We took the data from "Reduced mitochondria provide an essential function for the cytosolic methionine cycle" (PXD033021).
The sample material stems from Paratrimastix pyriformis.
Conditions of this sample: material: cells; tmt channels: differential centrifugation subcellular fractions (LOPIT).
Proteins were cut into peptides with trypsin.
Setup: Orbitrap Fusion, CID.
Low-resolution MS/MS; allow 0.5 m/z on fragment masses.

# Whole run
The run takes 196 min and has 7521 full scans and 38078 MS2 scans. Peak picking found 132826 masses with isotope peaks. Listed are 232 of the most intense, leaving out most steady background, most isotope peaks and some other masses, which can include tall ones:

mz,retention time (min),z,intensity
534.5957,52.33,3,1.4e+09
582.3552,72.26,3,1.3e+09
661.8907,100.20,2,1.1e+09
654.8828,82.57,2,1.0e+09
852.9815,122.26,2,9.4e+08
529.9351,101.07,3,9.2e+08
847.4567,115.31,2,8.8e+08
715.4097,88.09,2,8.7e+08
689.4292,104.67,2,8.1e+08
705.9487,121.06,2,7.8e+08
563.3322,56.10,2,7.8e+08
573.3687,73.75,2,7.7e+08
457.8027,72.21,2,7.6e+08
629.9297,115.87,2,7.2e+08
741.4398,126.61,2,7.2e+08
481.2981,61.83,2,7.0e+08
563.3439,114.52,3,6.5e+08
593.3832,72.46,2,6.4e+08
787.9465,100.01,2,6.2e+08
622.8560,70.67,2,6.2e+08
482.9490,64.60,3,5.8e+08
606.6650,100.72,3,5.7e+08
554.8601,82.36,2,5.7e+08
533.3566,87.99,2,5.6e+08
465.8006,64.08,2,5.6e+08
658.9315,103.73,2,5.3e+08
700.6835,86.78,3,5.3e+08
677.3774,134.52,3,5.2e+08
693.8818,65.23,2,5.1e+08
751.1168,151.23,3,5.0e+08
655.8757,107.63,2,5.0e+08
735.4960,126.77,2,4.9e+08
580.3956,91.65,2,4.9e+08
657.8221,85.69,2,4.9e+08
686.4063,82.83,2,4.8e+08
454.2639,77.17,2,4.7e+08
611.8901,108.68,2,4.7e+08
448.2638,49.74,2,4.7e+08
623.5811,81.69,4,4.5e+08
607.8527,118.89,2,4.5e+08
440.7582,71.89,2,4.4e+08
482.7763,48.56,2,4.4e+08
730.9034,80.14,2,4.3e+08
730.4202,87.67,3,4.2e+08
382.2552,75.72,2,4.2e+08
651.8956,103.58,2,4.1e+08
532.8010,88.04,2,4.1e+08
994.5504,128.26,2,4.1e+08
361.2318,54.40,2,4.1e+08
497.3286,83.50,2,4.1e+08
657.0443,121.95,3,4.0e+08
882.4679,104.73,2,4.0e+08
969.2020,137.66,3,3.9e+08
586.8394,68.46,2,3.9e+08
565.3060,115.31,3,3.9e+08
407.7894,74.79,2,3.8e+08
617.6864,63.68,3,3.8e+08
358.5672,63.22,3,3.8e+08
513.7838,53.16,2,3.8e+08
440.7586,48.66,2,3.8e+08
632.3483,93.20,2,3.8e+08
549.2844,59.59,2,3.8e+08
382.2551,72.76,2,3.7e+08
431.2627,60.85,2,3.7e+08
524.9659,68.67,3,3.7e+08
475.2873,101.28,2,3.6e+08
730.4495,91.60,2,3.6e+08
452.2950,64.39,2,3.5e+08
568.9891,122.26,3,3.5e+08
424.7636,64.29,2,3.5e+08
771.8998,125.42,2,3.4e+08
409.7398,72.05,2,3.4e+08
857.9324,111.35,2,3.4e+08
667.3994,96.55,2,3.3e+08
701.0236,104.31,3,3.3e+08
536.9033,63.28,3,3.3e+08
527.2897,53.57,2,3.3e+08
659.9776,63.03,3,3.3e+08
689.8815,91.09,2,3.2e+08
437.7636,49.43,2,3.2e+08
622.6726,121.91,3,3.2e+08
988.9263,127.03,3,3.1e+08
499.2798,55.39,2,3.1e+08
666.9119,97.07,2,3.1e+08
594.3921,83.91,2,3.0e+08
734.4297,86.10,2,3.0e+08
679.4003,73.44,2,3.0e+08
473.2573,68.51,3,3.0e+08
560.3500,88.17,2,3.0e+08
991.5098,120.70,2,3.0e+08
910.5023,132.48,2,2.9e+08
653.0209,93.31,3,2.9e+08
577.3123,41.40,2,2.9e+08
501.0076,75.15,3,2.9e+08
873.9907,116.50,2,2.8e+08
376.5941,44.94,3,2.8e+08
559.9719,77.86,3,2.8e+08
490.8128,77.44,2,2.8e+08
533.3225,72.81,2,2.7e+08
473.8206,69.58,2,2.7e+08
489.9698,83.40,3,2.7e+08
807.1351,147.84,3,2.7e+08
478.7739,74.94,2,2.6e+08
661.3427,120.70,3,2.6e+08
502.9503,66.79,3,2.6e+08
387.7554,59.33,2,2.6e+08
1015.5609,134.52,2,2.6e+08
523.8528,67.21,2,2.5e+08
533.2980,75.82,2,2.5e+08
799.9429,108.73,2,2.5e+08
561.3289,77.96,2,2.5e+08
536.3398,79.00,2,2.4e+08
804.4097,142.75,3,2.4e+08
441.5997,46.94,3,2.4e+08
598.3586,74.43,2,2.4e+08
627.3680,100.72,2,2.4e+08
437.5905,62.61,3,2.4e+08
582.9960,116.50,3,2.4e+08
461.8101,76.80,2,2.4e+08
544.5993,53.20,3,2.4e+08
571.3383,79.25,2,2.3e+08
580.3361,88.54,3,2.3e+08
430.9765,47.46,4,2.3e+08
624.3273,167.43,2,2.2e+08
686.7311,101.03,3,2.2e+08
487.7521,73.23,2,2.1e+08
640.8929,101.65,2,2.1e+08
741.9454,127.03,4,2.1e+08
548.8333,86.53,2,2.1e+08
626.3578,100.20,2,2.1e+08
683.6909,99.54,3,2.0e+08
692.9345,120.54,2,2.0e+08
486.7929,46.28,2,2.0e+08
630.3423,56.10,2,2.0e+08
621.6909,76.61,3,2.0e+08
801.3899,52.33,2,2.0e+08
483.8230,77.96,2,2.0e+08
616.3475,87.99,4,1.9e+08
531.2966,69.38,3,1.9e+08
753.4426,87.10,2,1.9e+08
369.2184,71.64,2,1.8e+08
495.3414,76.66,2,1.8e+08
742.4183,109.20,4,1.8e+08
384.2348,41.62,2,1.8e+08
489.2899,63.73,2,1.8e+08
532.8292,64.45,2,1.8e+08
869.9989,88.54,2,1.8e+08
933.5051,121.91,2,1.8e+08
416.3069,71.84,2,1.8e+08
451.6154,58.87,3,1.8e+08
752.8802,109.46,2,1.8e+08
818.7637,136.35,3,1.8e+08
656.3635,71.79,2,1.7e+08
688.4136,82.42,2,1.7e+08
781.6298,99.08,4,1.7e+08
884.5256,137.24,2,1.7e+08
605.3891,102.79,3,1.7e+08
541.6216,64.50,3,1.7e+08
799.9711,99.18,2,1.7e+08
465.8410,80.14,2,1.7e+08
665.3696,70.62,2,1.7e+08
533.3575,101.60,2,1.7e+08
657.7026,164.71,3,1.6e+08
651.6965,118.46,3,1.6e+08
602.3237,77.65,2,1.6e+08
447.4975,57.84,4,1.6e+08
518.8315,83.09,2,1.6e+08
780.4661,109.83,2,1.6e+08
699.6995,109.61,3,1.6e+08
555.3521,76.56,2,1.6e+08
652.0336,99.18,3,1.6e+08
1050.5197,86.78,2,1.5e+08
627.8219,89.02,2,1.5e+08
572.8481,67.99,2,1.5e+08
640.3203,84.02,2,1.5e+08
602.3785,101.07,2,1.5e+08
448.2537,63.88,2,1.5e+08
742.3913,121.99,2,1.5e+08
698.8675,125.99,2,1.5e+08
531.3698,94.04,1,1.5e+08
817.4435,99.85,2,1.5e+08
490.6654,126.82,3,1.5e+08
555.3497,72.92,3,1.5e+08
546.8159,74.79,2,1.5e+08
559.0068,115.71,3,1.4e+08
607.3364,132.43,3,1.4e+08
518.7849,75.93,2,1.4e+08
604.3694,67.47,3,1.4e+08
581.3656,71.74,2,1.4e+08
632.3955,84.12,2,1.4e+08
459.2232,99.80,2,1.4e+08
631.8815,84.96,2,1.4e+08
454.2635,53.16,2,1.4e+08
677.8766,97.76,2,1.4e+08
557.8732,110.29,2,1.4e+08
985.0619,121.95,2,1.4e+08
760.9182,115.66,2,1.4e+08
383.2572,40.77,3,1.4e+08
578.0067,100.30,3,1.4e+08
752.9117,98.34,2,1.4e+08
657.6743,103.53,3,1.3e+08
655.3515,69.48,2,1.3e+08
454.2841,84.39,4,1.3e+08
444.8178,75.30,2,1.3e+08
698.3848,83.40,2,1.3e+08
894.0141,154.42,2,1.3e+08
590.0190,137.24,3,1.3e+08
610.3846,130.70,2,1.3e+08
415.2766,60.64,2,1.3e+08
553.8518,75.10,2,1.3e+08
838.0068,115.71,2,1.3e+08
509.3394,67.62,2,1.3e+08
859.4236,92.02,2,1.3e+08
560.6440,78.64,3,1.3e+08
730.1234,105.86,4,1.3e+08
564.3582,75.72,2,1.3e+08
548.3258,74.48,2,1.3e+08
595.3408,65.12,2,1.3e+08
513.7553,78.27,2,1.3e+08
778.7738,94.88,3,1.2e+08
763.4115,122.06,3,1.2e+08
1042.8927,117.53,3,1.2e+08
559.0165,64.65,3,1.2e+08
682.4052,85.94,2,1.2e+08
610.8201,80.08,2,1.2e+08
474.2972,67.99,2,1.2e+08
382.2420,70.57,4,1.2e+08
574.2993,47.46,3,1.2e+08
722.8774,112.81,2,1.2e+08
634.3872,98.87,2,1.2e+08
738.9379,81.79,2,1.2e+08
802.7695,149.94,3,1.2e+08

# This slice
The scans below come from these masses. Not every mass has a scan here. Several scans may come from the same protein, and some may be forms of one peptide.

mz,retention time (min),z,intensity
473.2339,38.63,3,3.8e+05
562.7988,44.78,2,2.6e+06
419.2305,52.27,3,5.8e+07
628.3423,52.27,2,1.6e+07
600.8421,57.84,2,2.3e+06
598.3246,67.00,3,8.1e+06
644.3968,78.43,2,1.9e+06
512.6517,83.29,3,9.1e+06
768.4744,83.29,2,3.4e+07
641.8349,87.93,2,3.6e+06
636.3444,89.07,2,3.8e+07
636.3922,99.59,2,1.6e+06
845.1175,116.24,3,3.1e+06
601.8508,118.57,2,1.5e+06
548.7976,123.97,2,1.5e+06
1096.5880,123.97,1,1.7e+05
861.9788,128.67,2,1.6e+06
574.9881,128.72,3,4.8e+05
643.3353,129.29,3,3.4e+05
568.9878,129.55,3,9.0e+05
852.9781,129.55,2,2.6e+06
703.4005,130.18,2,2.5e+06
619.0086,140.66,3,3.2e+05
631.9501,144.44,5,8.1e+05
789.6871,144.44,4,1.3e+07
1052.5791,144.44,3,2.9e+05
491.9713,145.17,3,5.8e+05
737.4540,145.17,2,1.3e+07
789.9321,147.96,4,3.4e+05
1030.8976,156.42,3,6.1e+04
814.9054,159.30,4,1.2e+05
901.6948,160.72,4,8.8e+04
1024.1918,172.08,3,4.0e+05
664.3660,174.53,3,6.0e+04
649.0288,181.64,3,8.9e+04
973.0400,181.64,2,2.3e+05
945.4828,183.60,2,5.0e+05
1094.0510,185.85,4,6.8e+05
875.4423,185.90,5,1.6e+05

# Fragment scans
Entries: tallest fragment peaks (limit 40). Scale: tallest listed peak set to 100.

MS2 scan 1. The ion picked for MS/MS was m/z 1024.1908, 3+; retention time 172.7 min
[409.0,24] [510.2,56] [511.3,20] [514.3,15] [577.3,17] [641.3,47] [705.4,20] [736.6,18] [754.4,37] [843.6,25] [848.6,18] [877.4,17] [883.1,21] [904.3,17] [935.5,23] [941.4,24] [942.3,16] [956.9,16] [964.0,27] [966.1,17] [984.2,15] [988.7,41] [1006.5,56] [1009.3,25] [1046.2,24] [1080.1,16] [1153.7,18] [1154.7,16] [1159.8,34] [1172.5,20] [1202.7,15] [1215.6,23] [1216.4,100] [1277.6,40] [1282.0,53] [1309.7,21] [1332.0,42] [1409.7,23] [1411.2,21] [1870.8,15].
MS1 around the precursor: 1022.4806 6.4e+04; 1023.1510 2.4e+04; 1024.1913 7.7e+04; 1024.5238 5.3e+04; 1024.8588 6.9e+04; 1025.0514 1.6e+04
Fragment annotation:
  409.0 y(3) +YAR
  510.2 y(4) +T
  641.3 y(5) +M
  754.4 y(6) +L
  1172.5 y(23)^2+
  514.3 b(3) +(+229.16)-NAV
  941.4 b(8)
  1153.7 b(10) +VL
  577.3 b(10)^2+
  1282.0 b(12) +GA
  1409.7 b(14) +GA
  705.4 b(14)^2+
  843.6 b(16)^2+ +FE
  935.5 b(18)^2+ +LA
  1215.6 b(23)^2+
  1332.0 b(25)^2+ +MT
  1006.5 b(19)-18^2+
  511.3 y(4) isotope
  942.3 b(8) isotope
  1154.7 b(10) isotope
Interpretation: (+229.16)-NAVVDGGVVLGAGAFELAC(+57.02)SEALMTYAR 90%
From: T-complex protein 1 subunit zeta 2 (PAPYR_10494, A0ABQ8U8P9)

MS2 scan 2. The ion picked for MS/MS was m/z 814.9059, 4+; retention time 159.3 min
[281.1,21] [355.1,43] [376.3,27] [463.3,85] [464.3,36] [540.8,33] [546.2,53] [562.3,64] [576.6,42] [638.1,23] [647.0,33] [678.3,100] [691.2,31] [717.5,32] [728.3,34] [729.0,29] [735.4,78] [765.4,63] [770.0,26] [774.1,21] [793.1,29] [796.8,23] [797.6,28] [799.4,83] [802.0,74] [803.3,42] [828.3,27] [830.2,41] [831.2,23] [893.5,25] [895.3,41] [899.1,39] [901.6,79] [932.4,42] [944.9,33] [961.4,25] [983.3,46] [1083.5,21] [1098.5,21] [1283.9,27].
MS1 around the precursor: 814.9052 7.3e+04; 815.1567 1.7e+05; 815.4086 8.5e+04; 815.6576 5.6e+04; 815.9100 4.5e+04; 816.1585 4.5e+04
Fragment annotation:
  376.3 y(1) +K(+229.16)
  463.3 y(2) +S
  562.3 y(3) +V
  691.2 y(4) +E
  647.0 y(10)^2+
  728.3 y(11)^2+ +Y
  802.0 y(12)^2+ +F
  830.2 y(13)^2+ +G
  895.3 y(14)^2+ +E
  1098.5 b(7)
  799.4 b(12)^2+
  828.3 b(13)^2+ +G
  901.6 b(14)^2+ +F
  983.3 b(15)^2+ +Y
  1283.9 b(21)^2+
  793.1 y(12)-18^2+ or y(12)-17^2+
  464.3 y(2) isotope
Interpretation: (+229.16)-YFQDLTTADALEGFYDSN(+0.98)GNLEVSK(+229.16) 75% / (+229.16)-YFQDLTTADALEGFYDSNGN(+0.98)LEVSK(+229.16) 10%
From: Glycoside hydrolase (PAPYR_1155, A0ABQ8US91)

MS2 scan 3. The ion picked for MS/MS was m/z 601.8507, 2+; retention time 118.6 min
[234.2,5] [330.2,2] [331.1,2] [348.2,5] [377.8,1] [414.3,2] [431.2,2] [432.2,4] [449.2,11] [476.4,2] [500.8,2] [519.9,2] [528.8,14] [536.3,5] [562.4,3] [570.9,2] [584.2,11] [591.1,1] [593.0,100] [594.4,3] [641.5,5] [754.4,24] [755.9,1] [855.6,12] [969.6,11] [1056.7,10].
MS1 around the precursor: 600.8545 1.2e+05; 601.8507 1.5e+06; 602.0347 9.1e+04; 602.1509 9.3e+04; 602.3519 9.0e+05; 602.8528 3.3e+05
Fragment annotation:
  234.2 y(2) +SQ
  348.2 y(3) +N
  449.2 y(4) +T
  562.4 y(5) +L
  414.3 b(2) +(+229.16)-AL
  641.5 b(4) +NL
  754.4 b(5) +L
  855.6 b(6) +T
  969.6 b(7) +N
  1056.7 b(8) +S
  330.2 y(3)-18
  331.1 y(3)-17
  431.2 y(4)-18
  432.2 y(4)-17
  593.0 parent-18^2+
Interpretation: (+229.16)-ALNLLTNSQ 99%
From: Uncharacterized protein (PAPYR_6547, A0ABQ8UF06)

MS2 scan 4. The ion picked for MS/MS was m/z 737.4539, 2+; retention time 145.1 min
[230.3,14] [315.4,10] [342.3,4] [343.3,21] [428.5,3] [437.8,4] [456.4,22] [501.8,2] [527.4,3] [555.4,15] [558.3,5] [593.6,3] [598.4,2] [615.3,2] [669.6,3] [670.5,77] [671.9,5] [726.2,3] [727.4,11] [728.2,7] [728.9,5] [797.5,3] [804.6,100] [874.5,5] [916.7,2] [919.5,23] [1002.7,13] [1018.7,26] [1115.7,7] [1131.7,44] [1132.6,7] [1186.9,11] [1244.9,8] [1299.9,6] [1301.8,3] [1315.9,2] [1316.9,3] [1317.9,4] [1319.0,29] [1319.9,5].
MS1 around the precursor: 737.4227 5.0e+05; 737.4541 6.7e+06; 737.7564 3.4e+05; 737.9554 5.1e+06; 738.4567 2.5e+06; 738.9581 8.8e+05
Fragment annotation:
  804.6 y(7)
  919.5 y(8) +D
  1018.7 y(9) +V
  1131.7 y(10) +L
  343.3 b(1) +(+229.16)-I
  456.4 b(2) +L
  555.4 b(3) +V
  670.5 b(4) +D
  727.4 b(5) +G
  874.5 b(6) +F
  1002.7 b(7) +Q
  1115.7 b(8) +L
  1186.9 b(9) +A
  1299.9 b(10) +L
  342.3 y(3)-17
  315.4 a(1)
  428.5 a(2)
  527.4 a(3)
  1132.6 y(10) isotope
Interpretation: (+229.16)-ILVDGFQLALR 99%
From: T-complex protein 1 subunit zeta 2 (PAPYR_10494, A0ABQ8U8P9)

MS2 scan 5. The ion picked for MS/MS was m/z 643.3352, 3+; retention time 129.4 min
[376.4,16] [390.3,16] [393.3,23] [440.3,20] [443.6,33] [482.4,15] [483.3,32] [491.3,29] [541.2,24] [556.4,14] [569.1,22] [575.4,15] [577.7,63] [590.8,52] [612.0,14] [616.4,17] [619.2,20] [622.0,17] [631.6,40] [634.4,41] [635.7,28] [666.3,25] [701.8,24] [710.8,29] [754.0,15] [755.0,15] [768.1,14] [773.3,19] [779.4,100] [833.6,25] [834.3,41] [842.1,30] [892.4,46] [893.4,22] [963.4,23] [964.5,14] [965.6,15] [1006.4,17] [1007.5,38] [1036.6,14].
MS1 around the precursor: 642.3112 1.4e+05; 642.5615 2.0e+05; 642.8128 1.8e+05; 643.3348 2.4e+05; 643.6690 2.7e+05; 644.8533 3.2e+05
Fragment annotation:
  619.2 y(4)
  892.4 y(6) +IC(+57.02)
  963.4 y(7) +A
  482.4 y(7)^2+
  631.6 y(9)^2+ +LW
  440.3 b(2) +(+229.16)-PI
  666.3 b(4) +PE
  965.6 b(6) +LW
  483.3 b(6)^2+
  1036.6 b(7) +A
  390.3 y(5)^2+ or b(5)^2+
  575.4 y(8)^2+ or b(8)^2+
  779.4 y(5) or b(5)
  893.4 y(6) isotope
  964.5 y(7) isotope
Interpretation: (+229.16)-PIPELWAIC(+57.02)C(+57.02)FHR 99%
From: tRNA (adenine(58)-N(1))-methyltransferase (PAPYR_13462, A0ABQ8U6I9)

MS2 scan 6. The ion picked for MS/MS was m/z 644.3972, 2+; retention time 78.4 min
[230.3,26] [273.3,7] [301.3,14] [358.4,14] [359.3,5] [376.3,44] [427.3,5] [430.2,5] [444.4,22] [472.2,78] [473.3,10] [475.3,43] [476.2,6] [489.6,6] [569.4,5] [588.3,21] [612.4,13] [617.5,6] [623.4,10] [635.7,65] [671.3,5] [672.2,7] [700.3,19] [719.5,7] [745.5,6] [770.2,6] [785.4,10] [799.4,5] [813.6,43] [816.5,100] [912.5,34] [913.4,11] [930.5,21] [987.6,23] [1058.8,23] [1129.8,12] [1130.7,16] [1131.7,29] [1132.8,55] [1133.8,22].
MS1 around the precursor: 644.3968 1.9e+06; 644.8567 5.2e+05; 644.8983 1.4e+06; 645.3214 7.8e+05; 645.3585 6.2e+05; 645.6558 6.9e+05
Fragment annotation:
  376.3 y(1) +K(+229.16)
  475.3 y(2) +V
  588.3 y(3) +I
  719.5 y(4) +M
  816.5 y(5) +P
  930.5 y(6) +N
  987.6 y(7) +G
  301.3 b(1) +(+229.16)-A
  472.2 b(3) +GN
  569.4 b(4) +P
  700.3 b(5) +M
  813.6 b(6) +I
  912.5 b(7) +V
  799.4 y(5)-17
  273.3 a(1)
  444.4 a(3)
  672.2 a(5)
  785.4 a(6)
  358.4 b(2) or y(1)-18
  635.7 parent-18^2+
  473.3 b(3) isotope
  476.2 y(2) isotope
  913.4 b(7) isotope
Interpretation: (+229.16)-AGNPMIVK(+229.16) 99%
From: tRNA (adenine(58)-N(1))-methyltransferase (PAPYR_13462, A0ABQ8U6I9)

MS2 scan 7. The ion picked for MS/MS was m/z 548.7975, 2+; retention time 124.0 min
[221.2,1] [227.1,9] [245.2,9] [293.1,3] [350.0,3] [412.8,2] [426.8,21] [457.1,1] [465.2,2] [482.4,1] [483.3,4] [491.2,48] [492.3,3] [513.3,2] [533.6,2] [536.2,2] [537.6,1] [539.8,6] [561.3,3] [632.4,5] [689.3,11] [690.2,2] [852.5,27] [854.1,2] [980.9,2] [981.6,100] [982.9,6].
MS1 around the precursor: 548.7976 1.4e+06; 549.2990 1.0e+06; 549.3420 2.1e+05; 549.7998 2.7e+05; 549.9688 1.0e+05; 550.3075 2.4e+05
Fragment annotation:
  245.2 y(2) +EP
  561.3 b(3) +(+229.16)-IAF
  632.4 b(4) +A
  689.3 b(5) +G
  852.5 b(6) +Y
  981.6 b(7) +E
  227.1 y(2)-18
  539.8 parent-18^2+
  690.2 b(5) isotope
Interpretation: (+229.16)-IAFAGYEP 95%
From: Zinc transporter (PAPYR_2460, A0ABQ8UPB4)

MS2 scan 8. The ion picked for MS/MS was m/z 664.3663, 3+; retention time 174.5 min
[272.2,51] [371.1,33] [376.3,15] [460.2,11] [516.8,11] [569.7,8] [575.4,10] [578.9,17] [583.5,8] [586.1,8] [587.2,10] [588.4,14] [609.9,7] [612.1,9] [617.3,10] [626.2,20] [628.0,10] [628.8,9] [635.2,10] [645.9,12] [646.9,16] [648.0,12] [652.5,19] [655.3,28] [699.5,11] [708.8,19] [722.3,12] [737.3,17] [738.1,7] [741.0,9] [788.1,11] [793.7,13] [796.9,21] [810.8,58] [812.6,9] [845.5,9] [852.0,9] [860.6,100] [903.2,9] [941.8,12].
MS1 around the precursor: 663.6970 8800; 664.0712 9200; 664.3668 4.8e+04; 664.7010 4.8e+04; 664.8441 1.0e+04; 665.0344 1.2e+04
Fragment annotation:
  272.2 y(2) +PR
  371.1 y(3) +V
  575.4 y(5) +GF
  722.3 y(6) +M(+15.99)
  646.9 y(11)^2+
  699.5 b(5)
  812.6 b(6) +I
  941.8 b(7) +E
  578.9 b(9)^2+ +NT
  708.8 b(11)^2+ +IM(+15.99)
  810.8 b(13)^2+ +GF
  860.6 b(14)^2+ +V
  569.7 b(9)-18^2+
Interpretation: (+229.16)-AVVEAIENTIM(+15.99)GFVPR 99%
From: Uncharacterized protein (PAPYR_6547, A0ABQ8UF06)

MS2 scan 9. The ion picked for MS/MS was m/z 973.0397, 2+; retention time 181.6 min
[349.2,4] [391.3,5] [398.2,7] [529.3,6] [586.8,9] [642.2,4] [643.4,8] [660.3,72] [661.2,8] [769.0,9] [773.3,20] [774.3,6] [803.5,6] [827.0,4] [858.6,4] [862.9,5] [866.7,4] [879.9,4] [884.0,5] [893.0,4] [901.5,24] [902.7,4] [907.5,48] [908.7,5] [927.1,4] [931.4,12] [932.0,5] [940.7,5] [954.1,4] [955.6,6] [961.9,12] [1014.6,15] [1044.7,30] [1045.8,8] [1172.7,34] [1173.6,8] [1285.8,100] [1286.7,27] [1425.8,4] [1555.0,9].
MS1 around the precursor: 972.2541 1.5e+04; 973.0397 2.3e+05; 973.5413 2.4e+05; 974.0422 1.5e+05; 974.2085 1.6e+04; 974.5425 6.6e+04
Fragment annotation:
  391.3 y(3) +QML
  660.3 y(6) +PTA
  773.3 y(7) +L
  901.5 y(8) +Q
  1014.6 y(9) +I
  803.5 b(5)
  931.4 b(6) +Q
  1044.7 b(7) +I
  1172.7 b(8) +Q
  1285.8 b(9) +L
  1555.0 b(12) +PTA
  643.4 y(6)-17
  661.2 y(6) isotope
  774.3 y(7) isotope
  902.7 y(8) isotope
  1045.8 b(7) isotope
  1173.6 b(8) isotope
  1286.7 b(9) isotope
Interpretation: (+229.16)-LLSEMQIQLPTAQML 90%
From: T-complex protein 1 subunit zeta 2 (PAPYR_10494, A0ABQ8U8P9)

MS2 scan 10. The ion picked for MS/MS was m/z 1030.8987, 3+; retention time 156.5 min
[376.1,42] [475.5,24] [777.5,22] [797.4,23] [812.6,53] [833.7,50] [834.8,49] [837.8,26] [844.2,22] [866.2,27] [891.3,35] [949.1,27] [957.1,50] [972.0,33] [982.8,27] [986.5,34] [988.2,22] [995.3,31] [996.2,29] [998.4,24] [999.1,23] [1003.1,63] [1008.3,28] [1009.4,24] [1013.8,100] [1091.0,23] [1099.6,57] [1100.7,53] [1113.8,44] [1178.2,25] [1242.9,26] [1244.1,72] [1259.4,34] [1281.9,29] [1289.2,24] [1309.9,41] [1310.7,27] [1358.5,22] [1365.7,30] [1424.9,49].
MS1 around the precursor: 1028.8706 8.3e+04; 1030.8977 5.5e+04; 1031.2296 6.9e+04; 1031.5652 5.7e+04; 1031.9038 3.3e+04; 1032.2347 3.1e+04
Fragment annotation:
  475.5 y(2) +VK(+229.16)
  1113.8 y(7)
  891.3 y(14)^2+
  812.6 b(6)
  1099.6 b(9) +TGE
  1309.9 b(11) +PI
  1424.9 b(12) +D
  1259.4 b(22)^2+
  1358.5 b(24)^2+ +VV
  1281.9 a(11)
  833.7 y(5)-18 or y(13)^2+
Interpretation: (+229.16)-VGLDVVTGEPIDPQSGAIFDNYVVK(+229.16) 90%
From: T-complex protein 1 subunit zeta 2 (PAPYR_10494, A0ABQ8U8P9)

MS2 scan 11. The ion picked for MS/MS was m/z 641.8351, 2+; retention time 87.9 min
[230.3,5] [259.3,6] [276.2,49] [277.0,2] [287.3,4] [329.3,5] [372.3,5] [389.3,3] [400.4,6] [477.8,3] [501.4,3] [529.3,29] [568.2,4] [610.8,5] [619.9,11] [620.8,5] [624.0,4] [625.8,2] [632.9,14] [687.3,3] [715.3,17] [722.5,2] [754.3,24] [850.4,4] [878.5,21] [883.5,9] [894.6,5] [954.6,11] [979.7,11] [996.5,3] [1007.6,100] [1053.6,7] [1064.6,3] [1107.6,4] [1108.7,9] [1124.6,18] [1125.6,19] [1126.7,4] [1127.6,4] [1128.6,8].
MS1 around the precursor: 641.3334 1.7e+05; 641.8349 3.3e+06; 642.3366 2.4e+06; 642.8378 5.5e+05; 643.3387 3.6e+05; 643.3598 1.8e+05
Fragment annotation:
  276.2 y(2) +TR
  568.2 y(4) +YE
  754.3 y(5) +W
  883.5 y(6) +E
  996.5 y(7) +I
  287.3 b(1) +(+229.16)-G
  400.4 b(2) +I
  529.3 b(3) +E
  715.3 b(4) +W
  878.5 b(5) +Y
  1007.6 b(6) +E
  1108.7 b(7) +T
  372.3 a(2)
  501.4 a(3)
  979.7 a(6) or y(7)-17
  632.9 parent-18^2+
Interpretation: (+229.16)-GIEWYETR 99%
From: Zinc transporter (PAPYR_2460, A0ABQ8UPB4)

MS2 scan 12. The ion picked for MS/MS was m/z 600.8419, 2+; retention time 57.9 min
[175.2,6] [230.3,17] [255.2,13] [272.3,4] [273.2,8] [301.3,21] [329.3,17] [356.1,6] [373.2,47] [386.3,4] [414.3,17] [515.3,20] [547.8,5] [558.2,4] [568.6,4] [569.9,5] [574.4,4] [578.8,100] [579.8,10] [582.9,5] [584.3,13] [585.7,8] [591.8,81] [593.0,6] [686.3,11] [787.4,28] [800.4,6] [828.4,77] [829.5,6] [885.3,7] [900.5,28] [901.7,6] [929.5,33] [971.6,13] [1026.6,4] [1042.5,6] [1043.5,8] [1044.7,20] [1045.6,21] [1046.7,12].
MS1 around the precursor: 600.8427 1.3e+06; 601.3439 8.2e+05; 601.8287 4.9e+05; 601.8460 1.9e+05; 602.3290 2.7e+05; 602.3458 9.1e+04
Fragment annotation:
  175.2 y(1) +R
  272.3 y(2) +P
  373.2 y(3) +T
  686.3 y(6) +SPE
  787.4 y(7) +T
  900.5 y(8) +L
  301.3 b(1) +(+229.16)-A
  414.3 b(2) +L
  515.3 b(3) +T
  828.4 b(6) +SPE
  929.5 b(7) +T
  1026.6 b(8) +P
  255.2 y(2)-17
  356.1 y(3)-17
  584.3 b(4)-18
  273.2 a(1)
  386.3 a(2)
  574.4 a(4)
  800.4 a(6)
  591.8 parent-18^2+
  829.5 b(6) isotope
Interpretation: (+229.16)-ALTSPETPR 90%
From: Uncharacterized protein (PAPYR_6547, A0ABQ8UF06)

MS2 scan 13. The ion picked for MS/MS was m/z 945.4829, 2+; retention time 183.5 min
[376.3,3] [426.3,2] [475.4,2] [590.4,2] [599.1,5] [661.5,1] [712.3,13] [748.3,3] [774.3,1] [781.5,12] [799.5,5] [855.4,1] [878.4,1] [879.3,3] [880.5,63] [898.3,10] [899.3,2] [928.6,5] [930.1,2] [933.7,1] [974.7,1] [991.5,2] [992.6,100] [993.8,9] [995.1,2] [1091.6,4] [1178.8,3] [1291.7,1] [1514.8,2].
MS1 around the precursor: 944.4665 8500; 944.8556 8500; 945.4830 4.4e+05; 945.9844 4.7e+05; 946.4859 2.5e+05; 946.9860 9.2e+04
Fragment annotation:
  376.3 y(1) +K(+229.16)
  475.4 y(2) +V
  590.4 y(3) +D
  661.5 y(4) +A
  748.3 y(5) +S
  992.6 y(7) +PF
  1091.6 y(8) +V
  1178.8 y(9) +S
  599.1 b(4)
  712.3 b(5) +L
  799.5 b(6) +S
  898.3 b(7) +V
  1514.8 b(13)
  781.5 b(6)-18
  880.5 b(7)-18
  899.3 b(7) isotope
Interpretation: (+42.01)-MFYDLSVPFSADVK(+229.16) 99%
From: Ribonuclease P protein subunit p30 (PAPYR_3837, A0ABQ8ULP7)

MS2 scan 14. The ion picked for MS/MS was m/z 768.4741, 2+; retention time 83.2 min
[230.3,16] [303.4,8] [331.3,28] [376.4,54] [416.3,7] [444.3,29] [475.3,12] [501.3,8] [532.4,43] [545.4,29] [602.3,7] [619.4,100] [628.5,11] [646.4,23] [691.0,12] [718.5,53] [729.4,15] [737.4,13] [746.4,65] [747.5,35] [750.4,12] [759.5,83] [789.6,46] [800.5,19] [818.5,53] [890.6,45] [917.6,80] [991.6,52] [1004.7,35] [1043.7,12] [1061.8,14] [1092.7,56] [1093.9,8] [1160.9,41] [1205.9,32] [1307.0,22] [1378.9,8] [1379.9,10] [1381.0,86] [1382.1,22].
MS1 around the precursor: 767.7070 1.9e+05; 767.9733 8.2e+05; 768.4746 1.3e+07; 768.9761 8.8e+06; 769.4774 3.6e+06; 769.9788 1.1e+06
Fragment annotation:
  376.4 y(1) +K(+229.16)
  475.3 y(2) +V
  532.4 y(3) +G
  619.4 y(4) +S
  718.5 y(5) +V
  789.6 y(6) +A
  890.6 y(7) +T
  991.6 y(8) +T
  1092.7 y(9) +T
  1205.9 y(10) +L
  331.3 b(1) +(+229.16)-T
  444.3 b(2) +L
  545.4 b(3) +T
  646.4 b(4) +T
  818.5 b(6) +TA
  917.6 b(7) +V
  1004.7 b(8) +S
  1061.8 b(9) +G
  1160.9 b(10) +V
  602.3 y(4)-17
  628.5 b(4)-18
  729.4 b(5)-18
  800.5 b(6)-18
  1043.7 b(9)-18
  303.4 a(1)
  416.3 a(2)
  759.5 parent-18^2+
  1093.9 y(9) isotope
Interpretation: (+229.16)-TLTTTAVSGVK(+229.16) 99%
From: T-complex protein 1 subunit zeta 2 (PAPYR_10494, A0ABQ8U8P9)

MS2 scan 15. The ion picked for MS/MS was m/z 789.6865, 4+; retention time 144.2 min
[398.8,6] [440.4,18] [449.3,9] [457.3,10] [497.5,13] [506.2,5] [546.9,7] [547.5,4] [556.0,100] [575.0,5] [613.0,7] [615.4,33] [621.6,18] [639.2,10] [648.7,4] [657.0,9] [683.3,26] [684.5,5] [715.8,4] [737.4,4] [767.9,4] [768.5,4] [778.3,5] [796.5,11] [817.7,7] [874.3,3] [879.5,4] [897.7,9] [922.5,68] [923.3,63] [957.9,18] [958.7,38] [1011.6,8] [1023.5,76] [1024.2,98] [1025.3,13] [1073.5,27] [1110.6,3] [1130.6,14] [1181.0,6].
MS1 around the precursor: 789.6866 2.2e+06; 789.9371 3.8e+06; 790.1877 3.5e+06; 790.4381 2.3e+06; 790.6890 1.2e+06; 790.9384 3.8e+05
Fragment annotation:
  575.0 y(9)^2+
  767.9 y(13)^2+
  817.7 y(14)^2+ +V
  922.5 y(16)^2+ +PI
  615.4 y(16)^3+
  957.9 y(17)^2+ +A
  639.2 y(17)^3+
  1023.5 y(18)^2+ +M
  1073.5 y(19)^2+ +V
  715.8 y(19)^3+
  457.3 b(2) +(+229.16)-LN
  683.3 b(4) +PE
  796.5 b(5) +L
  398.8 b(5)^2+
  897.7 b(6) +T
  449.3 b(6)^2+
  1011.6 b(7) +N
  1110.6 b(8) +V
  556.0 b(8)^2+
  621.6 b(9)^2+ +M
  657.0 b(10)^2+ +A
  879.5 b(6)-18
Interpretation: (+229.16)-LNPELTNVMAPIVTDAVQIVHRPENR 99%
From: T-complex protein 1 subunit zeta 2 (PAPYR_10494, A0ABQ8U8P9)

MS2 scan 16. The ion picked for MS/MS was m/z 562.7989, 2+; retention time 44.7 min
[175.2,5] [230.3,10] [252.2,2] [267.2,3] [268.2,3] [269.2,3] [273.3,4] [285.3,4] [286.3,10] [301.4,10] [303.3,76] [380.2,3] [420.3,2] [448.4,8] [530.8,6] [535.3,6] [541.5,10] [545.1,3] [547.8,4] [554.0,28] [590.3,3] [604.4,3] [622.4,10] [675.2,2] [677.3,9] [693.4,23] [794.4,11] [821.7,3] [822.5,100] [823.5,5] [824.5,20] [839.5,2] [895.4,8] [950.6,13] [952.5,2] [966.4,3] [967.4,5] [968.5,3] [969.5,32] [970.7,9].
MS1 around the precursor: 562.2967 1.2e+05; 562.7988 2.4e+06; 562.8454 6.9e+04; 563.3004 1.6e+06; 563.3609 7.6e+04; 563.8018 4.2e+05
Fragment annotation:
  175.2 y(1) +R
  303.3 y(2) +Q
  252.2 y(4)^2+ +AE
  590.3 y(5) +S
  677.3 y(6) +S
  824.5 y(7) +F
  301.4 b(1) +(+229.16)-A
  448.4 b(2) +F
  535.3 b(3) +S
  622.4 b(4) +S
  693.4 b(5) +A
  822.5 b(6) +E
  950.6 b(7) +Q
  285.3 y(2)-18
  286.3 y(2)-17
  604.4 b(4)-18
  273.3 a(1)
  420.3 a(2)
  794.4 a(6)
  554.0 parent-18^2+
  823.5 b(6) isotope
Interpretation: (+229.16)-AFSSAEQR 99%
From: T-complex protein 1 subunit zeta 2 (PAPYR_10494, A0ABQ8U8P9)

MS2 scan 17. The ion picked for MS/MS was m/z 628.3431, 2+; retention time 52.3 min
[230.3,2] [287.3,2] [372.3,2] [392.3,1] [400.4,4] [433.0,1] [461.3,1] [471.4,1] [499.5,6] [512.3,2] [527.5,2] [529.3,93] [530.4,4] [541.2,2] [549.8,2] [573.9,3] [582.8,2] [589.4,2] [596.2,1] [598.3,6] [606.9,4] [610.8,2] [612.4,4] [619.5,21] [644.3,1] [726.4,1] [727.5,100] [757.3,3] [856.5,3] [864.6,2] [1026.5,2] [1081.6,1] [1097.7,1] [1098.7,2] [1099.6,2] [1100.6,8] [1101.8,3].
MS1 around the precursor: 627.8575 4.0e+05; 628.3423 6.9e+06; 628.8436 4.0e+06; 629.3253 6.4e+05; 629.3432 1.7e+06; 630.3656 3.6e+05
Fragment annotation:
  392.3 y(3) +GC(+57.02)R
  529.3 y(4) +H
  757.3 y(6) +LD
  856.5 y(7) +V
  400.4 b(2) +(+229.16)-GL
  499.5 b(3) +V
  612.4 b(4) +L
  727.5 b(5) +D
  864.6 b(6) +H
  1081.6 b(8) +GC(+57.02)
  512.3 y(4)-17
  372.3 a(2)
  471.4 a(3)
  619.5 parent-18^2+
  530.4 y(4) isotope
Interpretation: (+229.16)-GLVLDHGC(+57.02)R 99%
From: T-complex protein 1 subunit zeta 2 (PAPYR_10494, A0ABQ8U8P9)

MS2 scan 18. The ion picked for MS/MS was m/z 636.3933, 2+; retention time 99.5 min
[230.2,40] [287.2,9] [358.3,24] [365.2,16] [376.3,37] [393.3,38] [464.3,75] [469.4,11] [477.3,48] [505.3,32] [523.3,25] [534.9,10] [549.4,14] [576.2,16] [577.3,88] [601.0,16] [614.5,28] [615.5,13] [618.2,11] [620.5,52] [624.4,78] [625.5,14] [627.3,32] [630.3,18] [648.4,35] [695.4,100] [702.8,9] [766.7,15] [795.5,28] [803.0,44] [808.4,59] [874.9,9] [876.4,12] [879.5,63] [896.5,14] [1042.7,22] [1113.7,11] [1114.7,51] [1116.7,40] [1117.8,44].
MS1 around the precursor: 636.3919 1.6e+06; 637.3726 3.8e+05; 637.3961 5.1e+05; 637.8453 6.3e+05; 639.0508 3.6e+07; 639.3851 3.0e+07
Fragment annotation:
  376.3 y(1) +K(+229.16)
  477.3 y(2) +T
  624.4 y(3) +F
  808.4 y(5) +AI
  464.3 b(2) +(+229.16)-SF
  648.4 b(4) +AI
  795.5 b(5) +F
  896.5 b(6) +T
  358.3 y(1)-18
  469.4 y(6)-18^2+
  630.3 b(4)-18
  627.3 parent-18^2+
  625.5 y(3) isotope
Interpretation: (+229.16)-SFAIFTK(+229.16) 60% / (+229.16)-SFIAFTK(+229.16) 15%
From: Endonuclease 4 (PAPYR_7238, A0ABQ8UDG4), if the peptide is right

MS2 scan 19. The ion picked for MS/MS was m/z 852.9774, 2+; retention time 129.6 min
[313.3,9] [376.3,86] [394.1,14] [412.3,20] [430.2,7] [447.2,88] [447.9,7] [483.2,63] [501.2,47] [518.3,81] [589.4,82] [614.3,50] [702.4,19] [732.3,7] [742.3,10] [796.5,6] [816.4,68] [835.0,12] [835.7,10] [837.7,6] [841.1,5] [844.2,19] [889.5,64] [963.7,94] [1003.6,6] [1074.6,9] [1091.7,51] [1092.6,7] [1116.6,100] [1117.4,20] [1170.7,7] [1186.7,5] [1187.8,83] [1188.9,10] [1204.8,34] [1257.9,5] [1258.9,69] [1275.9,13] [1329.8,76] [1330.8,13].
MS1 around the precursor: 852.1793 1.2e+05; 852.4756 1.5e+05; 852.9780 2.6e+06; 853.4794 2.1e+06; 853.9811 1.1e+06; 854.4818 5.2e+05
Fragment annotation:
  376.3 y(1) +K(+229.16)
  447.2 y(2) +A
  518.3 y(3) +A
  589.4 y(4) +A
  702.4 y(5) +I
  816.4 y(6) +N
  963.7 y(7) +F
  1091.7 y(8) +Q
  1204.8 y(9) +L
  1275.9 y(10) +A
  732.3 y(12)^2+ +ST
  796.5 y(13)^2+ +Q
  430.2 b(4)
  501.2 b(5) +A
  614.3 b(6) +L
  742.3 b(7) +Q
  889.5 b(8) +F
  1003.6 b(9) +N
  1116.6 b(10) +I
  1187.8 b(11) +A
  1258.9 b(12) +A
  1329.8 b(13) +A
  1074.6 y(8)-17
  1186.7 y(9)-18
  1257.9 y(10)-18
  412.3 b(4)-18
  483.2 b(5)-18
  1170.7 b(11)-17
  844.2 parent-18^2+
  1092.6 y(8) isotope
  1188.9 b(11) isotope
  1330.8 b(13) isotope
Interpretation: (+42.01)-AQSTALQFNIAAAK(+229.16) 99%
From: T-complex protein 1 subunit zeta 2 (PAPYR_10494, A0ABQ8U8P9)

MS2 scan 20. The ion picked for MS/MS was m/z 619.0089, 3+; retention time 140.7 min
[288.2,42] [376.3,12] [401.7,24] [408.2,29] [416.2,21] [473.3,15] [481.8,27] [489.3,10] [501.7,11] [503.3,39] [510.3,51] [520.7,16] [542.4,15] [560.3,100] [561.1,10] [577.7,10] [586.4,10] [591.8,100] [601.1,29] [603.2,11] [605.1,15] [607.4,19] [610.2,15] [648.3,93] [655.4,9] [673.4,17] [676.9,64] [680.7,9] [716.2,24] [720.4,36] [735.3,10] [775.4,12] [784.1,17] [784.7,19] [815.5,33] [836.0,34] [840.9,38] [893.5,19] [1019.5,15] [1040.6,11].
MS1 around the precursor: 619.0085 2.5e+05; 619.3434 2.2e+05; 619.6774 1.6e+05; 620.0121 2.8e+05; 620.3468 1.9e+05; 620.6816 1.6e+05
Fragment annotation:
  288.2 y(2) +LR
  416.2 y(3) +Q
  503.3 y(4) +S
  560.3 y(5) +G
  673.4 y(6) +L
  893.5 y(8) +GY
  1040.6 y(9) +F
  520.7 y(9)^2+
  603.2 b(4)
  815.5 b(6) +LV
  481.8 b(7)^2+ +F
  1019.5 b(8) +G
  510.3 b(8)^2+
  591.8 b(9)^2+ +Y
  648.3 b(10)^2+ +L
  676.9 b(11)^2+ +G
  720.4 b(12)^2+ +S
  840.9 b(14)^2+ +QL
  655.4 y(6)-18
  775.4 b(13)-18^2+
  561.1 y(5) isotope
Interpretation: (+229.16)-AAC(+57.02)ALVFGYLGSQLR 99%
From: Uncharacterized protein (PAPYR_6547, A0ABQ8UF06)

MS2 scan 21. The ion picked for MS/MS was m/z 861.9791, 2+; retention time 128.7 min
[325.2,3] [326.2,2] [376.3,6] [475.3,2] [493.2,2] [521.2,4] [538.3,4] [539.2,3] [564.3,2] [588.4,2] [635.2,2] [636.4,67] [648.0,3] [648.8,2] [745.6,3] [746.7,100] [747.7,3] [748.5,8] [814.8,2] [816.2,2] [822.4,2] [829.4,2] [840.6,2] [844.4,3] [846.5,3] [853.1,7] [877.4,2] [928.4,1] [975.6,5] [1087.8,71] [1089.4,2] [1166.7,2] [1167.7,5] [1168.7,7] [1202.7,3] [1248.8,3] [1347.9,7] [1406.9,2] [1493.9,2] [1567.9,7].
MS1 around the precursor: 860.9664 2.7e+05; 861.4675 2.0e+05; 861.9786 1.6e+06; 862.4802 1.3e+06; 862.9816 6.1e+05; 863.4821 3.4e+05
Fragment annotation:
  376.3 y(1) +K(+229.16)
  475.3 y(2) +V
  588.4 y(3) +L
  748.5 y(4) +C(+57.02)
  1087.8 y(7) +PIE
  1202.7 y(8) +D
  1406.9 y(10) +GF
  521.2 b(3) +(+229.16)-SGF
  636.4 b(4) +D
  846.5 b(6) +PI
  975.6 b(7) +E
  1248.8 b(9) +C(+57.02)L
  829.4 b(6)-17
  493.2 a(3)
  853.1 parent-18^2+
Interpretation: (+229.16)-SGFDPIEC(+57.02)LVK(+229.16) 99%
From: T-complex protein 1 subunit zeta 2 (PAPYR_10494, A0ABQ8U8P9)

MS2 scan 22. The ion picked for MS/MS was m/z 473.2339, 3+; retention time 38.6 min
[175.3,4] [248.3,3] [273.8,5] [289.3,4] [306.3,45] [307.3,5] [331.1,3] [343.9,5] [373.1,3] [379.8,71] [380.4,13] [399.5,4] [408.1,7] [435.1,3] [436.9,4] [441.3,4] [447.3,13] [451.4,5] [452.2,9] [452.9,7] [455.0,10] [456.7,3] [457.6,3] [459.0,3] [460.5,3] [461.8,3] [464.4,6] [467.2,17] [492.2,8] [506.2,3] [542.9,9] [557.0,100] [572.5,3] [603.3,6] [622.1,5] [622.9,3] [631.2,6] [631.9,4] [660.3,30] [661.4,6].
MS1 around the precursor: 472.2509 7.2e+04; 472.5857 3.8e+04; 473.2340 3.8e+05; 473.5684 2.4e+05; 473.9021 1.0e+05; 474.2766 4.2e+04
Fragment annotation:
  175.3 y(1) +R
  306.3 y(2) +M
  435.1 y(3) +E
  506.2 y(4) +A
  603.3 y(5) +P
  660.3 y(6) +G
  436.9 y(8)^2+ +PD
  379.8 b(4)^2+
  492.2 b(7)^2+ +GPA
  557.0 b(8)^2+ +E
  467.2 parent-18^3+
  661.4 y(6) isotope
Interpretation: (+229.16)-C(+57.02)RPDGPAEMR 99%
From: Uncharacterized protein (PAPYR_6547, A0ABQ8UF06)

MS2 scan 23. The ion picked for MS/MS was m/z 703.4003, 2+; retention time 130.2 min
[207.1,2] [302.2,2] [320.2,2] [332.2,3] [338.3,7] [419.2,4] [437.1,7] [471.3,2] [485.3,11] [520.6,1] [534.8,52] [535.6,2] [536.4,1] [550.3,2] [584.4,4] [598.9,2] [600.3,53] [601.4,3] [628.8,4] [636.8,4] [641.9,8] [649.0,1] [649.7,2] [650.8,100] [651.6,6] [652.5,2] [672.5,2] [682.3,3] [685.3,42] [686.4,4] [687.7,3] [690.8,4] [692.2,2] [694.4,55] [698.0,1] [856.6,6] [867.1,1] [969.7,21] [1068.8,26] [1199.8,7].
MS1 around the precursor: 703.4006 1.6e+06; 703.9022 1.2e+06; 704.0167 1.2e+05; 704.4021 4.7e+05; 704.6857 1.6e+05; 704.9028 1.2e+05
Fragment annotation:
  207.1 y(2) +TS
  338.3 y(3) +M
  550.3 y(5) +IV
  584.4 b(3) +(+229.16)-QIL
  856.6 b(6) +NSA
  969.7 b(7) +I
  1068.8 b(8) +V
  1199.8 b(9) +M
  419.2 y(4)-18
  694.4 parent-18^2+
Interpretation: (+229.16)-QILNSAIVMTS 99%
From: T-complex protein 1 subunit zeta 2 (PAPYR_10494, A0ABQ8U8P9)

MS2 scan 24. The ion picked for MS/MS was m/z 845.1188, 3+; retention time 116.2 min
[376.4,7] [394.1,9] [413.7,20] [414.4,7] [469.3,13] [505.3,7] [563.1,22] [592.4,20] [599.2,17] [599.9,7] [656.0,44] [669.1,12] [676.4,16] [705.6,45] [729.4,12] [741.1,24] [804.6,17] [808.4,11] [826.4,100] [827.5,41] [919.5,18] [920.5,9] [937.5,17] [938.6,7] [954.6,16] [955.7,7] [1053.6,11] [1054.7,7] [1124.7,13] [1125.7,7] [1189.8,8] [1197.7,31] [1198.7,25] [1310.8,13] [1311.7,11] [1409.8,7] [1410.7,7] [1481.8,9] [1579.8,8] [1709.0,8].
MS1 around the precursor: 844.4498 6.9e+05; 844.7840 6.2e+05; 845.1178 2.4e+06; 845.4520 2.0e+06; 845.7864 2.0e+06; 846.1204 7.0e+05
Fragment annotation:
  376.4 y(1) +K(+229.16)
  505.3 y(2) +E
  592.4 y(3) +S
  729.4 y(4) +H
  826.4 y(5) +P
  413.7 y(5)^2+
  954.6 y(6) +Q
  1053.6 y(7) +V
  1124.7 y(8) +A
  563.1 y(8)^2+
  669.1 y(10)^2+ +LV
  676.4 b(4)
  804.6 b(5) +Q
  919.5 b(6) +D
  1197.7 b(8) +YD
  599.2 b(8)^2+
  1310.8 b(9) +L
  656.0 b(9)^2+
  1409.8 b(10) +V
  705.6 b(10)^2+
  741.1 b(11)^2+ +A
  1579.8 b(12) +V
  937.5 y(6)-17
  827.5 y(5) isotope
  920.5 b(6) isotope
  938.6 y(6)-17 isotope
  955.7 y(6) isotope
  1054.7 y(7) isotope
  1125.7 y(8) isotope
  1198.7 b(8) isotope
  1311.7 b(9) isotope
  1410.7 b(10) isotope
Interpretation: (+229.16)-DAFLQDYDLVAVQPHSEK(+229.16) 99%
From: Ribonuclease P protein subunit p30 (PAPYR_3837, A0ABQ8ULP7)

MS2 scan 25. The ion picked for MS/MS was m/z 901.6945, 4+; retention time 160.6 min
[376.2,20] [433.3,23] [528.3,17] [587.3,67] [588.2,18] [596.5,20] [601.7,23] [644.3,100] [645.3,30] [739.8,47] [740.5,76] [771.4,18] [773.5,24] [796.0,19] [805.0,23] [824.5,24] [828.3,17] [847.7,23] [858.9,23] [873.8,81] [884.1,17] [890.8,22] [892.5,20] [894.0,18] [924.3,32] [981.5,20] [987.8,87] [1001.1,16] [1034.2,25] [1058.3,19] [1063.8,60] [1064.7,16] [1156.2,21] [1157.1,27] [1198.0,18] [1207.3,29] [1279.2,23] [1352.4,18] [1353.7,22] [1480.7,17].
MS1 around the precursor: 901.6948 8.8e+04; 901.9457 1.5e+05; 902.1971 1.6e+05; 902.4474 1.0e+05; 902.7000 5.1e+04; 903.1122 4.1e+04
Fragment annotation:
  376.2 y(1) +K(+229.16)
  433.3 y(2) +G
  587.3 y(4) +PG
  644.3 y(5) +G
  773.5 y(6) +E
  1063.8 y(18)^2+
  528.3 b(7)^2+
  601.7 b(8)^2+ +F
  739.8 b(10)^2+ +FE
  873.8 b(13)^2+ +PAV
  924.3 b(14)^2+ +T
  981.5 b(15)^2+ +D
  1156.2 b(17)^2+ +YW
  1352.4 b(21)^2+
  1480.7 b(23)^2+ +QE
  588.2 y(4) isotope
  645.3 y(5) isotope
Interpretation: (+229.16)-IDTDHMIFFEPAVTDYWTSGFQEGPGGK(+229.16) 99%
From: Glycoside hydrolase (PAPYR_1155, A0ABQ8US91)

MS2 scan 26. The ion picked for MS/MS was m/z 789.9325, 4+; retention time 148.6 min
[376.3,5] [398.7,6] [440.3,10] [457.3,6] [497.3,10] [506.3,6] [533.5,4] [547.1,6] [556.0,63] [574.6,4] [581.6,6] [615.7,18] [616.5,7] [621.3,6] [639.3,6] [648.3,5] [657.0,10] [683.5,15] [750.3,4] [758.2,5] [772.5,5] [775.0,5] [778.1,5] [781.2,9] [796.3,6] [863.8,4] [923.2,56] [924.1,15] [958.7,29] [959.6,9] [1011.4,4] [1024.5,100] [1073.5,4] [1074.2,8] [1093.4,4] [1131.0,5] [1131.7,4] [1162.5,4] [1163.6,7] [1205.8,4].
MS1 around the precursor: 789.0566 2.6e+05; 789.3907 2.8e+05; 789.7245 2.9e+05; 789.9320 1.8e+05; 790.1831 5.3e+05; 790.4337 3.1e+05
Fragment annotation:
  923.2 y(16)^2+
  615.7 y(16)^3+
  958.7 y(17)^2+ +A
  1024.5 y(18)^2+ +M
  1073.5 y(19)^2+ +V
  457.3 b(2) +(+229.16)-LN
  683.5 b(4) +PE
  1011.4 b(7) +LTN
  556.0 b(8)^2+ +V
  657.0 b(10)^2+ +MA
  497.3 y(4)-18
  1131.7 y(9)-18
  440.3 b(2)-17
Interpretation: (+229.16)-LNPELTNVMAPIVTDAVQ(+0.98)IVHRPENR 45% / (+229.16)-LNPELTNVMAPIVTDAVQIVHRPEN(+0.98)R 25%
From: T-complex protein 1 subunit zeta 2 (PAPYR_10494, A0ABQ8U8P9), if the peptide is right

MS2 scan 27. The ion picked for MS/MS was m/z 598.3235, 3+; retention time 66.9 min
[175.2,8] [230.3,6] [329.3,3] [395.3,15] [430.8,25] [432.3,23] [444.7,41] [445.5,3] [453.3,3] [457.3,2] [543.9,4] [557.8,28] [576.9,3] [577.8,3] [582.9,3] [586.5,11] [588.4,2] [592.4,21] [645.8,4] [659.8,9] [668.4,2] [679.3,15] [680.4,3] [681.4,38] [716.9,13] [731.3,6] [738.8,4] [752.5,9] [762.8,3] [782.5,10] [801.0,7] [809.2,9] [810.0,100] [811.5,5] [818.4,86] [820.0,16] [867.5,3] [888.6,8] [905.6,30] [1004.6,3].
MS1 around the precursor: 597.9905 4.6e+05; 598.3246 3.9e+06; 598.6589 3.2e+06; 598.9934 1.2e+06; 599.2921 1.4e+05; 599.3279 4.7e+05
Fragment annotation:
  175.2 y(1) +R
  679.3 y(6)
  905.6 y(8) +PE
  453.3 y(8)^2+
  1004.6 y(9) +V
  681.4 y(10)^2+ +K(+229.16)
  432.3 b(2) +(+229.16)-SD
  395.3 b(3)^2+ +K(+229.16)
  888.6 b(4) +V
  557.8 b(6)^2+ +PE
  586.5 b(7)^2+ +G
  659.8 b(8)^2+ +F
  716.9 b(9)^2+ +N
  752.5 b(10)^2+ +A
  810.0 b(11)^2+ +D
  457.3 y(4)-18
  801.0 b(11)-18^2+
  592.4 parent-18^3+
  680.4 y(6) isotope
Interpretation: (+229.16)-SDK(+229.16)VPEGFNADR 99%
From: Major facilitator superfamily (MFS) profile domain-containing protein (PAPYR_9444, A0ABQ8UDY6)

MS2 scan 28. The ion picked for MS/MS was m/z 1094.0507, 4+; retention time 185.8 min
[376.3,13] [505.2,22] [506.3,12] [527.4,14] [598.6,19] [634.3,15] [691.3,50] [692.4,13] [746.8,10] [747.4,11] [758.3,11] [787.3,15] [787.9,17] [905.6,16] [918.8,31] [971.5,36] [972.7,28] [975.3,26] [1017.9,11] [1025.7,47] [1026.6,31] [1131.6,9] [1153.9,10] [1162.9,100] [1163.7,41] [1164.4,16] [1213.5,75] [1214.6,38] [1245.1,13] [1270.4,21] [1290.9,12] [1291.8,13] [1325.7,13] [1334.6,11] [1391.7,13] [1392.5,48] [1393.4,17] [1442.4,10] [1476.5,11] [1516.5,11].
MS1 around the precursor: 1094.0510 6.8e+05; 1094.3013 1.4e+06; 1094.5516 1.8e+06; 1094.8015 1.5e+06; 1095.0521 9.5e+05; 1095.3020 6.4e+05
Fragment annotation:
  376.3 y(1) +K(+229.16)
  505.2 y(2) +E
  634.3 y(3) +E
  691.3 y(4) +G
  905.6 y(6) +TL
  1325.7 y(9) +YEQ
  1162.9 y(19)^2+
  1213.5 y(20)^2+ +T
  1334.6 y(22)^2+ +EL
  1391.7 y(23)^2+ +D
  527.4 b(3) +(+229.16)-LAL
  598.6 b(4) +A
  758.3 b(5) +C(+57.02)
  971.5 b(8) +GGV
  1131.6 b(9) +C(+57.02)
  1291.8 b(10) +C(+57.02)
  1025.7 b(17)^2+
  1245.1 b(21)^2+
  1153.9 y(19)-18^2+
  692.4 y(4) isotope
  972.7 b(8) isotope
Interpretation: (+229.16)-LALAC(+57.02)GGVC(+57.02)C(+57.02)NSVDELTPEVLGYAGLVYEQTLGEEK(+229.16) 90%
From: T-complex protein 1 subunit zeta 2 (PAPYR_10494, A0ABQ8U8P9)

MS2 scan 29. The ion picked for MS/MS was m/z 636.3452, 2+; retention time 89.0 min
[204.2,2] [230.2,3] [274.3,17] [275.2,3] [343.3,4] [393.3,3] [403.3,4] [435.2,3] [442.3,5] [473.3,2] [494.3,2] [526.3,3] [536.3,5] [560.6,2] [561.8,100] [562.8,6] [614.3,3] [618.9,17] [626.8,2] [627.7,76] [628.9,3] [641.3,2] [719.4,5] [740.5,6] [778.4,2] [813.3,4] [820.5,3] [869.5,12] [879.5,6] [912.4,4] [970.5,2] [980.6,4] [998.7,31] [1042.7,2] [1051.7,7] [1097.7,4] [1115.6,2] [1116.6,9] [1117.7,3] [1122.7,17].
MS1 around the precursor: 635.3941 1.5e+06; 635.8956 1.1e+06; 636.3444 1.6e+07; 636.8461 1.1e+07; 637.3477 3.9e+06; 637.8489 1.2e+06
Fragment annotation:
  274.3 y(2) +VR
  403.3 y(3) +E
  879.5 y(7)
  393.3 b(1) +(+229.16)-Y
  494.3 b(2) +T
  641.3 b(3) +F
  740.5 b(4) +V
  869.5 b(5) +E
  998.7 b(6) +E
  1097.7 b(7) +V
  614.3 y(5)-17
  980.6 b(6)-18
  970.5 a(6)
  627.7 parent-18^2+
Interpretation: (+229.16)-YTFVEEVR 99%
From: T-complex protein 1 subunit zeta 2 (PAPYR_10494, A0ABQ8U8P9)

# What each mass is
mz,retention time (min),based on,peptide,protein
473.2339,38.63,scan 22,(+229.16)-C(+57.02)RPDGPAEMR,Uncharacterized protein (A0ABQ8UF06)
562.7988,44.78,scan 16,(+229.16)-AFSSAEQR,T-complex protein 1 subunit zeta 2 (A0ABQ8U8P9)
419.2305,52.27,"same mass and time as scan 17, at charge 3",(+229.16)-GLVLDHGC(+57.02)R,T-complex protein 1 subunit zeta 2 (A0ABQ8U8P9)
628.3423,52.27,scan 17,(+229.16)-GLVLDHGC(+57.02)R,T-complex protein 1 subunit zeta 2 (A0ABQ8U8P9)
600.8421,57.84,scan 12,(+229.16)-ALTSPETPR,Uncharacterized protein (A0ABQ8UF06)
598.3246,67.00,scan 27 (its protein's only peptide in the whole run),(+229.16)-SDK(+229.16)VPEGFNADR,Major facilitator superfamily (MFS) profile domain-containing protein (A0ABQ8UDY6) (rests on one peptide)
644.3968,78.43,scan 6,(+229.16)-AGNPMIVK(+229.16),tRNA (adenine(58)-N(1))-methyltransferase (A0ABQ8U6I9)
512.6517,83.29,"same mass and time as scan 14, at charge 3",(+229.16)-TLTTTAVSGVK(+229.16),T-complex protein 1 subunit zeta 2 (A0ABQ8U8P9)
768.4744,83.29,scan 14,(+229.16)-TLTTTAVSGVK(+229.16),T-complex protein 1 subunit zeta 2 (A0ABQ8U8P9)
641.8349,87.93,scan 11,(+229.16)-GIEWYETR,Zinc transporter (A0ABQ8UPB4)
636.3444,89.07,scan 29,(+229.16)-YTFVEEVR,T-complex protein 1 subunit zeta 2 (A0ABQ8U8P9)
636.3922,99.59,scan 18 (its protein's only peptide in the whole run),(+229.16)-SFAIFTK(+229.16) (uncertain),"Endonuclease 4 (A0ABQ8UDG4), if the peptide is right (rests on one peptide)"
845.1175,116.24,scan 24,(+229.16)-DAFLQDYDLVAVQPHSEK(+229.16),Ribonuclease P protein subunit p30 (A0ABQ8ULP7)
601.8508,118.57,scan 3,(+229.16)-ALNLLTNSQ,Uncharacterized protein (A0ABQ8UF06)
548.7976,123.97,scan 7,(+229.16)-IAFAGYEP,Zinc transporter (A0ABQ8UPB4)
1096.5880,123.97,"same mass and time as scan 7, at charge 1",(+229.16)-IAFAGYEP,Zinc transporter (A0ABQ8UPB4)
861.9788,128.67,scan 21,(+229.16)-SGFDPIEC(+57.02)LVK(+229.16),T-complex protein 1 subunit zeta 2 (A0ABQ8U8P9)
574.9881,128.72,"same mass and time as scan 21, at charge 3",(+229.16)-SGFDPIEC(+57.02)LVK(+229.16),T-complex protein 1 subunit zeta 2 (A0ABQ8U8P9)
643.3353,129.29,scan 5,(+229.16)-PIPELWAIC(+57.02)C(+57.02)FHR,tRNA (adenine(58)-N(1))-methyltransferase (A0ABQ8U6I9)
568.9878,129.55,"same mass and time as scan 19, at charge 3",(+42.01)-AQSTALQFNIAAAK(+229.16),T-complex protein 1 subunit zeta 2 (A0ABQ8U8P9)
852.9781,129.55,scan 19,(+42.01)-AQSTALQFNIAAAK(+229.16),T-complex protein 1 subunit zeta 2 (A0ABQ8U8P9)
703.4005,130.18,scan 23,(+229.16)-QILNSAIVMTS,T-complex protein 1 subunit zeta 2 (A0ABQ8U8P9)
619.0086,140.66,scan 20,(+229.16)-AAC(+57.02)ALVFGYLGSQLR,Uncharacterized protein (A0ABQ8UF06)
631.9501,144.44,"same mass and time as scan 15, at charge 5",(+229.16)-LNPELTNVMAPIVTDAVQIVHRPENR,T-complex protein 1 subunit zeta 2 (A0ABQ8U8P9)
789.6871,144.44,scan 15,(+229.16)-LNPELTNVMAPIVTDAVQIVHRPENR,T-complex protein 1 subunit zeta 2 (A0ABQ8U8P9)
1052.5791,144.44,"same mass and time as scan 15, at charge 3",(+229.16)-LNPELTNVMAPIVTDAVQIVHRPENR,T-complex protein 1 subunit zeta 2 (A0ABQ8U8P9)
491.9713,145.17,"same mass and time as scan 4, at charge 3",(+229.16)-ILVDGFQLALR,T-complex protein 1 subunit zeta 2 (A0ABQ8U8P9)
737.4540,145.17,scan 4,(+229.16)-ILVDGFQLALR,T-complex protein 1 subunit zeta 2 (A0ABQ8U8P9)
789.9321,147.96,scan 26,(+229.16)-LNPELTNVMAPIVTDAVQ(+0.98)IVHRPENR (only a guess),"T-complex protein 1 subunit zeta 2 (A0ABQ8U8P9), if the peptide is right"
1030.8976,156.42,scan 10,(+229.16)-VGLDVVTGEPIDPQSGAIFDNYVVK(+229.16),T-complex protein 1 subunit zeta 2 (A0ABQ8U8P9)
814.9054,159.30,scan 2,(+229.16)-YFQDLTTADALEGFYDSN(+0.98)GNLEVSK(+229.16) (site uncertain),Glycoside hydrolase (A0ABQ8US91)
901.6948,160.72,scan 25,(+229.16)-IDTDHMIFFEPAVTDYWTSGFQEGPGGK(+229.16),Glycoside hydrolase (A0ABQ8US91)
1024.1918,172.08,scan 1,(+229.16)-NAVVDGGVVLGAGAFELAC(+57.02)SEALMTYAR,T-complex protein 1 subunit zeta 2 (A0ABQ8U8P9)
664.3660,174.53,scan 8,(+229.16)-AVVEAIENTIM(+15.99)GFVPR,Uncharacterized protein (A0ABQ8UF06)
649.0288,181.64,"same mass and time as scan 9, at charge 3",(+229.16)-LLSEMQIQLPTAQML,T-complex protein 1 subunit zeta 2 (A0ABQ8U8P9)
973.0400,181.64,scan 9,(+229.16)-LLSEMQIQLPTAQML,T-complex protein 1 subunit zeta 2 (A0ABQ8U8P9)
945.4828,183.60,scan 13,(+42.01)-MFYDLSVPFSADVK(+229.16),Ribonuclease P protein subunit p30 (A0ABQ8ULP7)
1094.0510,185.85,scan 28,(+229.16)-LALAC(+57.02)GGVC(+57.02)C(+57.02)NSVDELTPEVLGYAGLVYEQTLGEEK(+229.16),T-complex protein 1 subunit zeta 2 (A0ABQ8U8P9)
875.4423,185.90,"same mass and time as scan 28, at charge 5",(+229.16)-LALAC(+57.02)GGVC(+57.02)C(+57.02)NSVDELTPEVLGYAGLVYEQTLGEEK(+229.16),T-complex protein 1 subunit zeta 2 (A0ABQ8U8P9)

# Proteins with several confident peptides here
- Scans 1, 4, 9, 10, 14, 15, 16, 17, 19, 21, 23, 28 and 29: 13 peptides of T-complex protein 1 subunit zeta 2 (PAPYR_10494, A0ABQ8U8P9). These scans cover residues 2-15, 50-64, 105-115, 147-172, 197-205, 237-244, 311-354, 387-425, 442-452, 463-487 and 489-499 of its 520 residues. Scan 26 may belong here too.
- Scans 2 and 25: 2 peptides of Glycoside hydrolase (PAPYR_1155, A0ABQ8US91). These scans cover residues 266-293 and 383-407 of its 509 residues.
- Scans 3, 8, 12, 20 and 22: 5 peptides of Uncharacterized protein (PAPYR_6547, A0ABQ8UF06). These scans cover residues 238-247, 406-429, 784-799 and 1160-1168 of its 1168 residues.
- Scans 5 and 6: 2 peptides of tRNA (adenine(58)-N(1))-methyltransferase (PAPYR_13462, A0ABQ8U6I9). These scans cover residues 68-80 and 171-178 of its 236 residues.
- Scans 7 and 11: 2 peptides of Zinc transporter (PAPYR_2460, A0ABQ8UPB4). These scans cover residues 99-106 and 389-396 of its 396 residues.
- Scans 13 and 24: 2 peptides of Ribonuclease P protein subunit p30 (PAPYR_3837, A0ABQ8ULP7). These scans cover residues 1-14 and 158-175 of its 371 residues.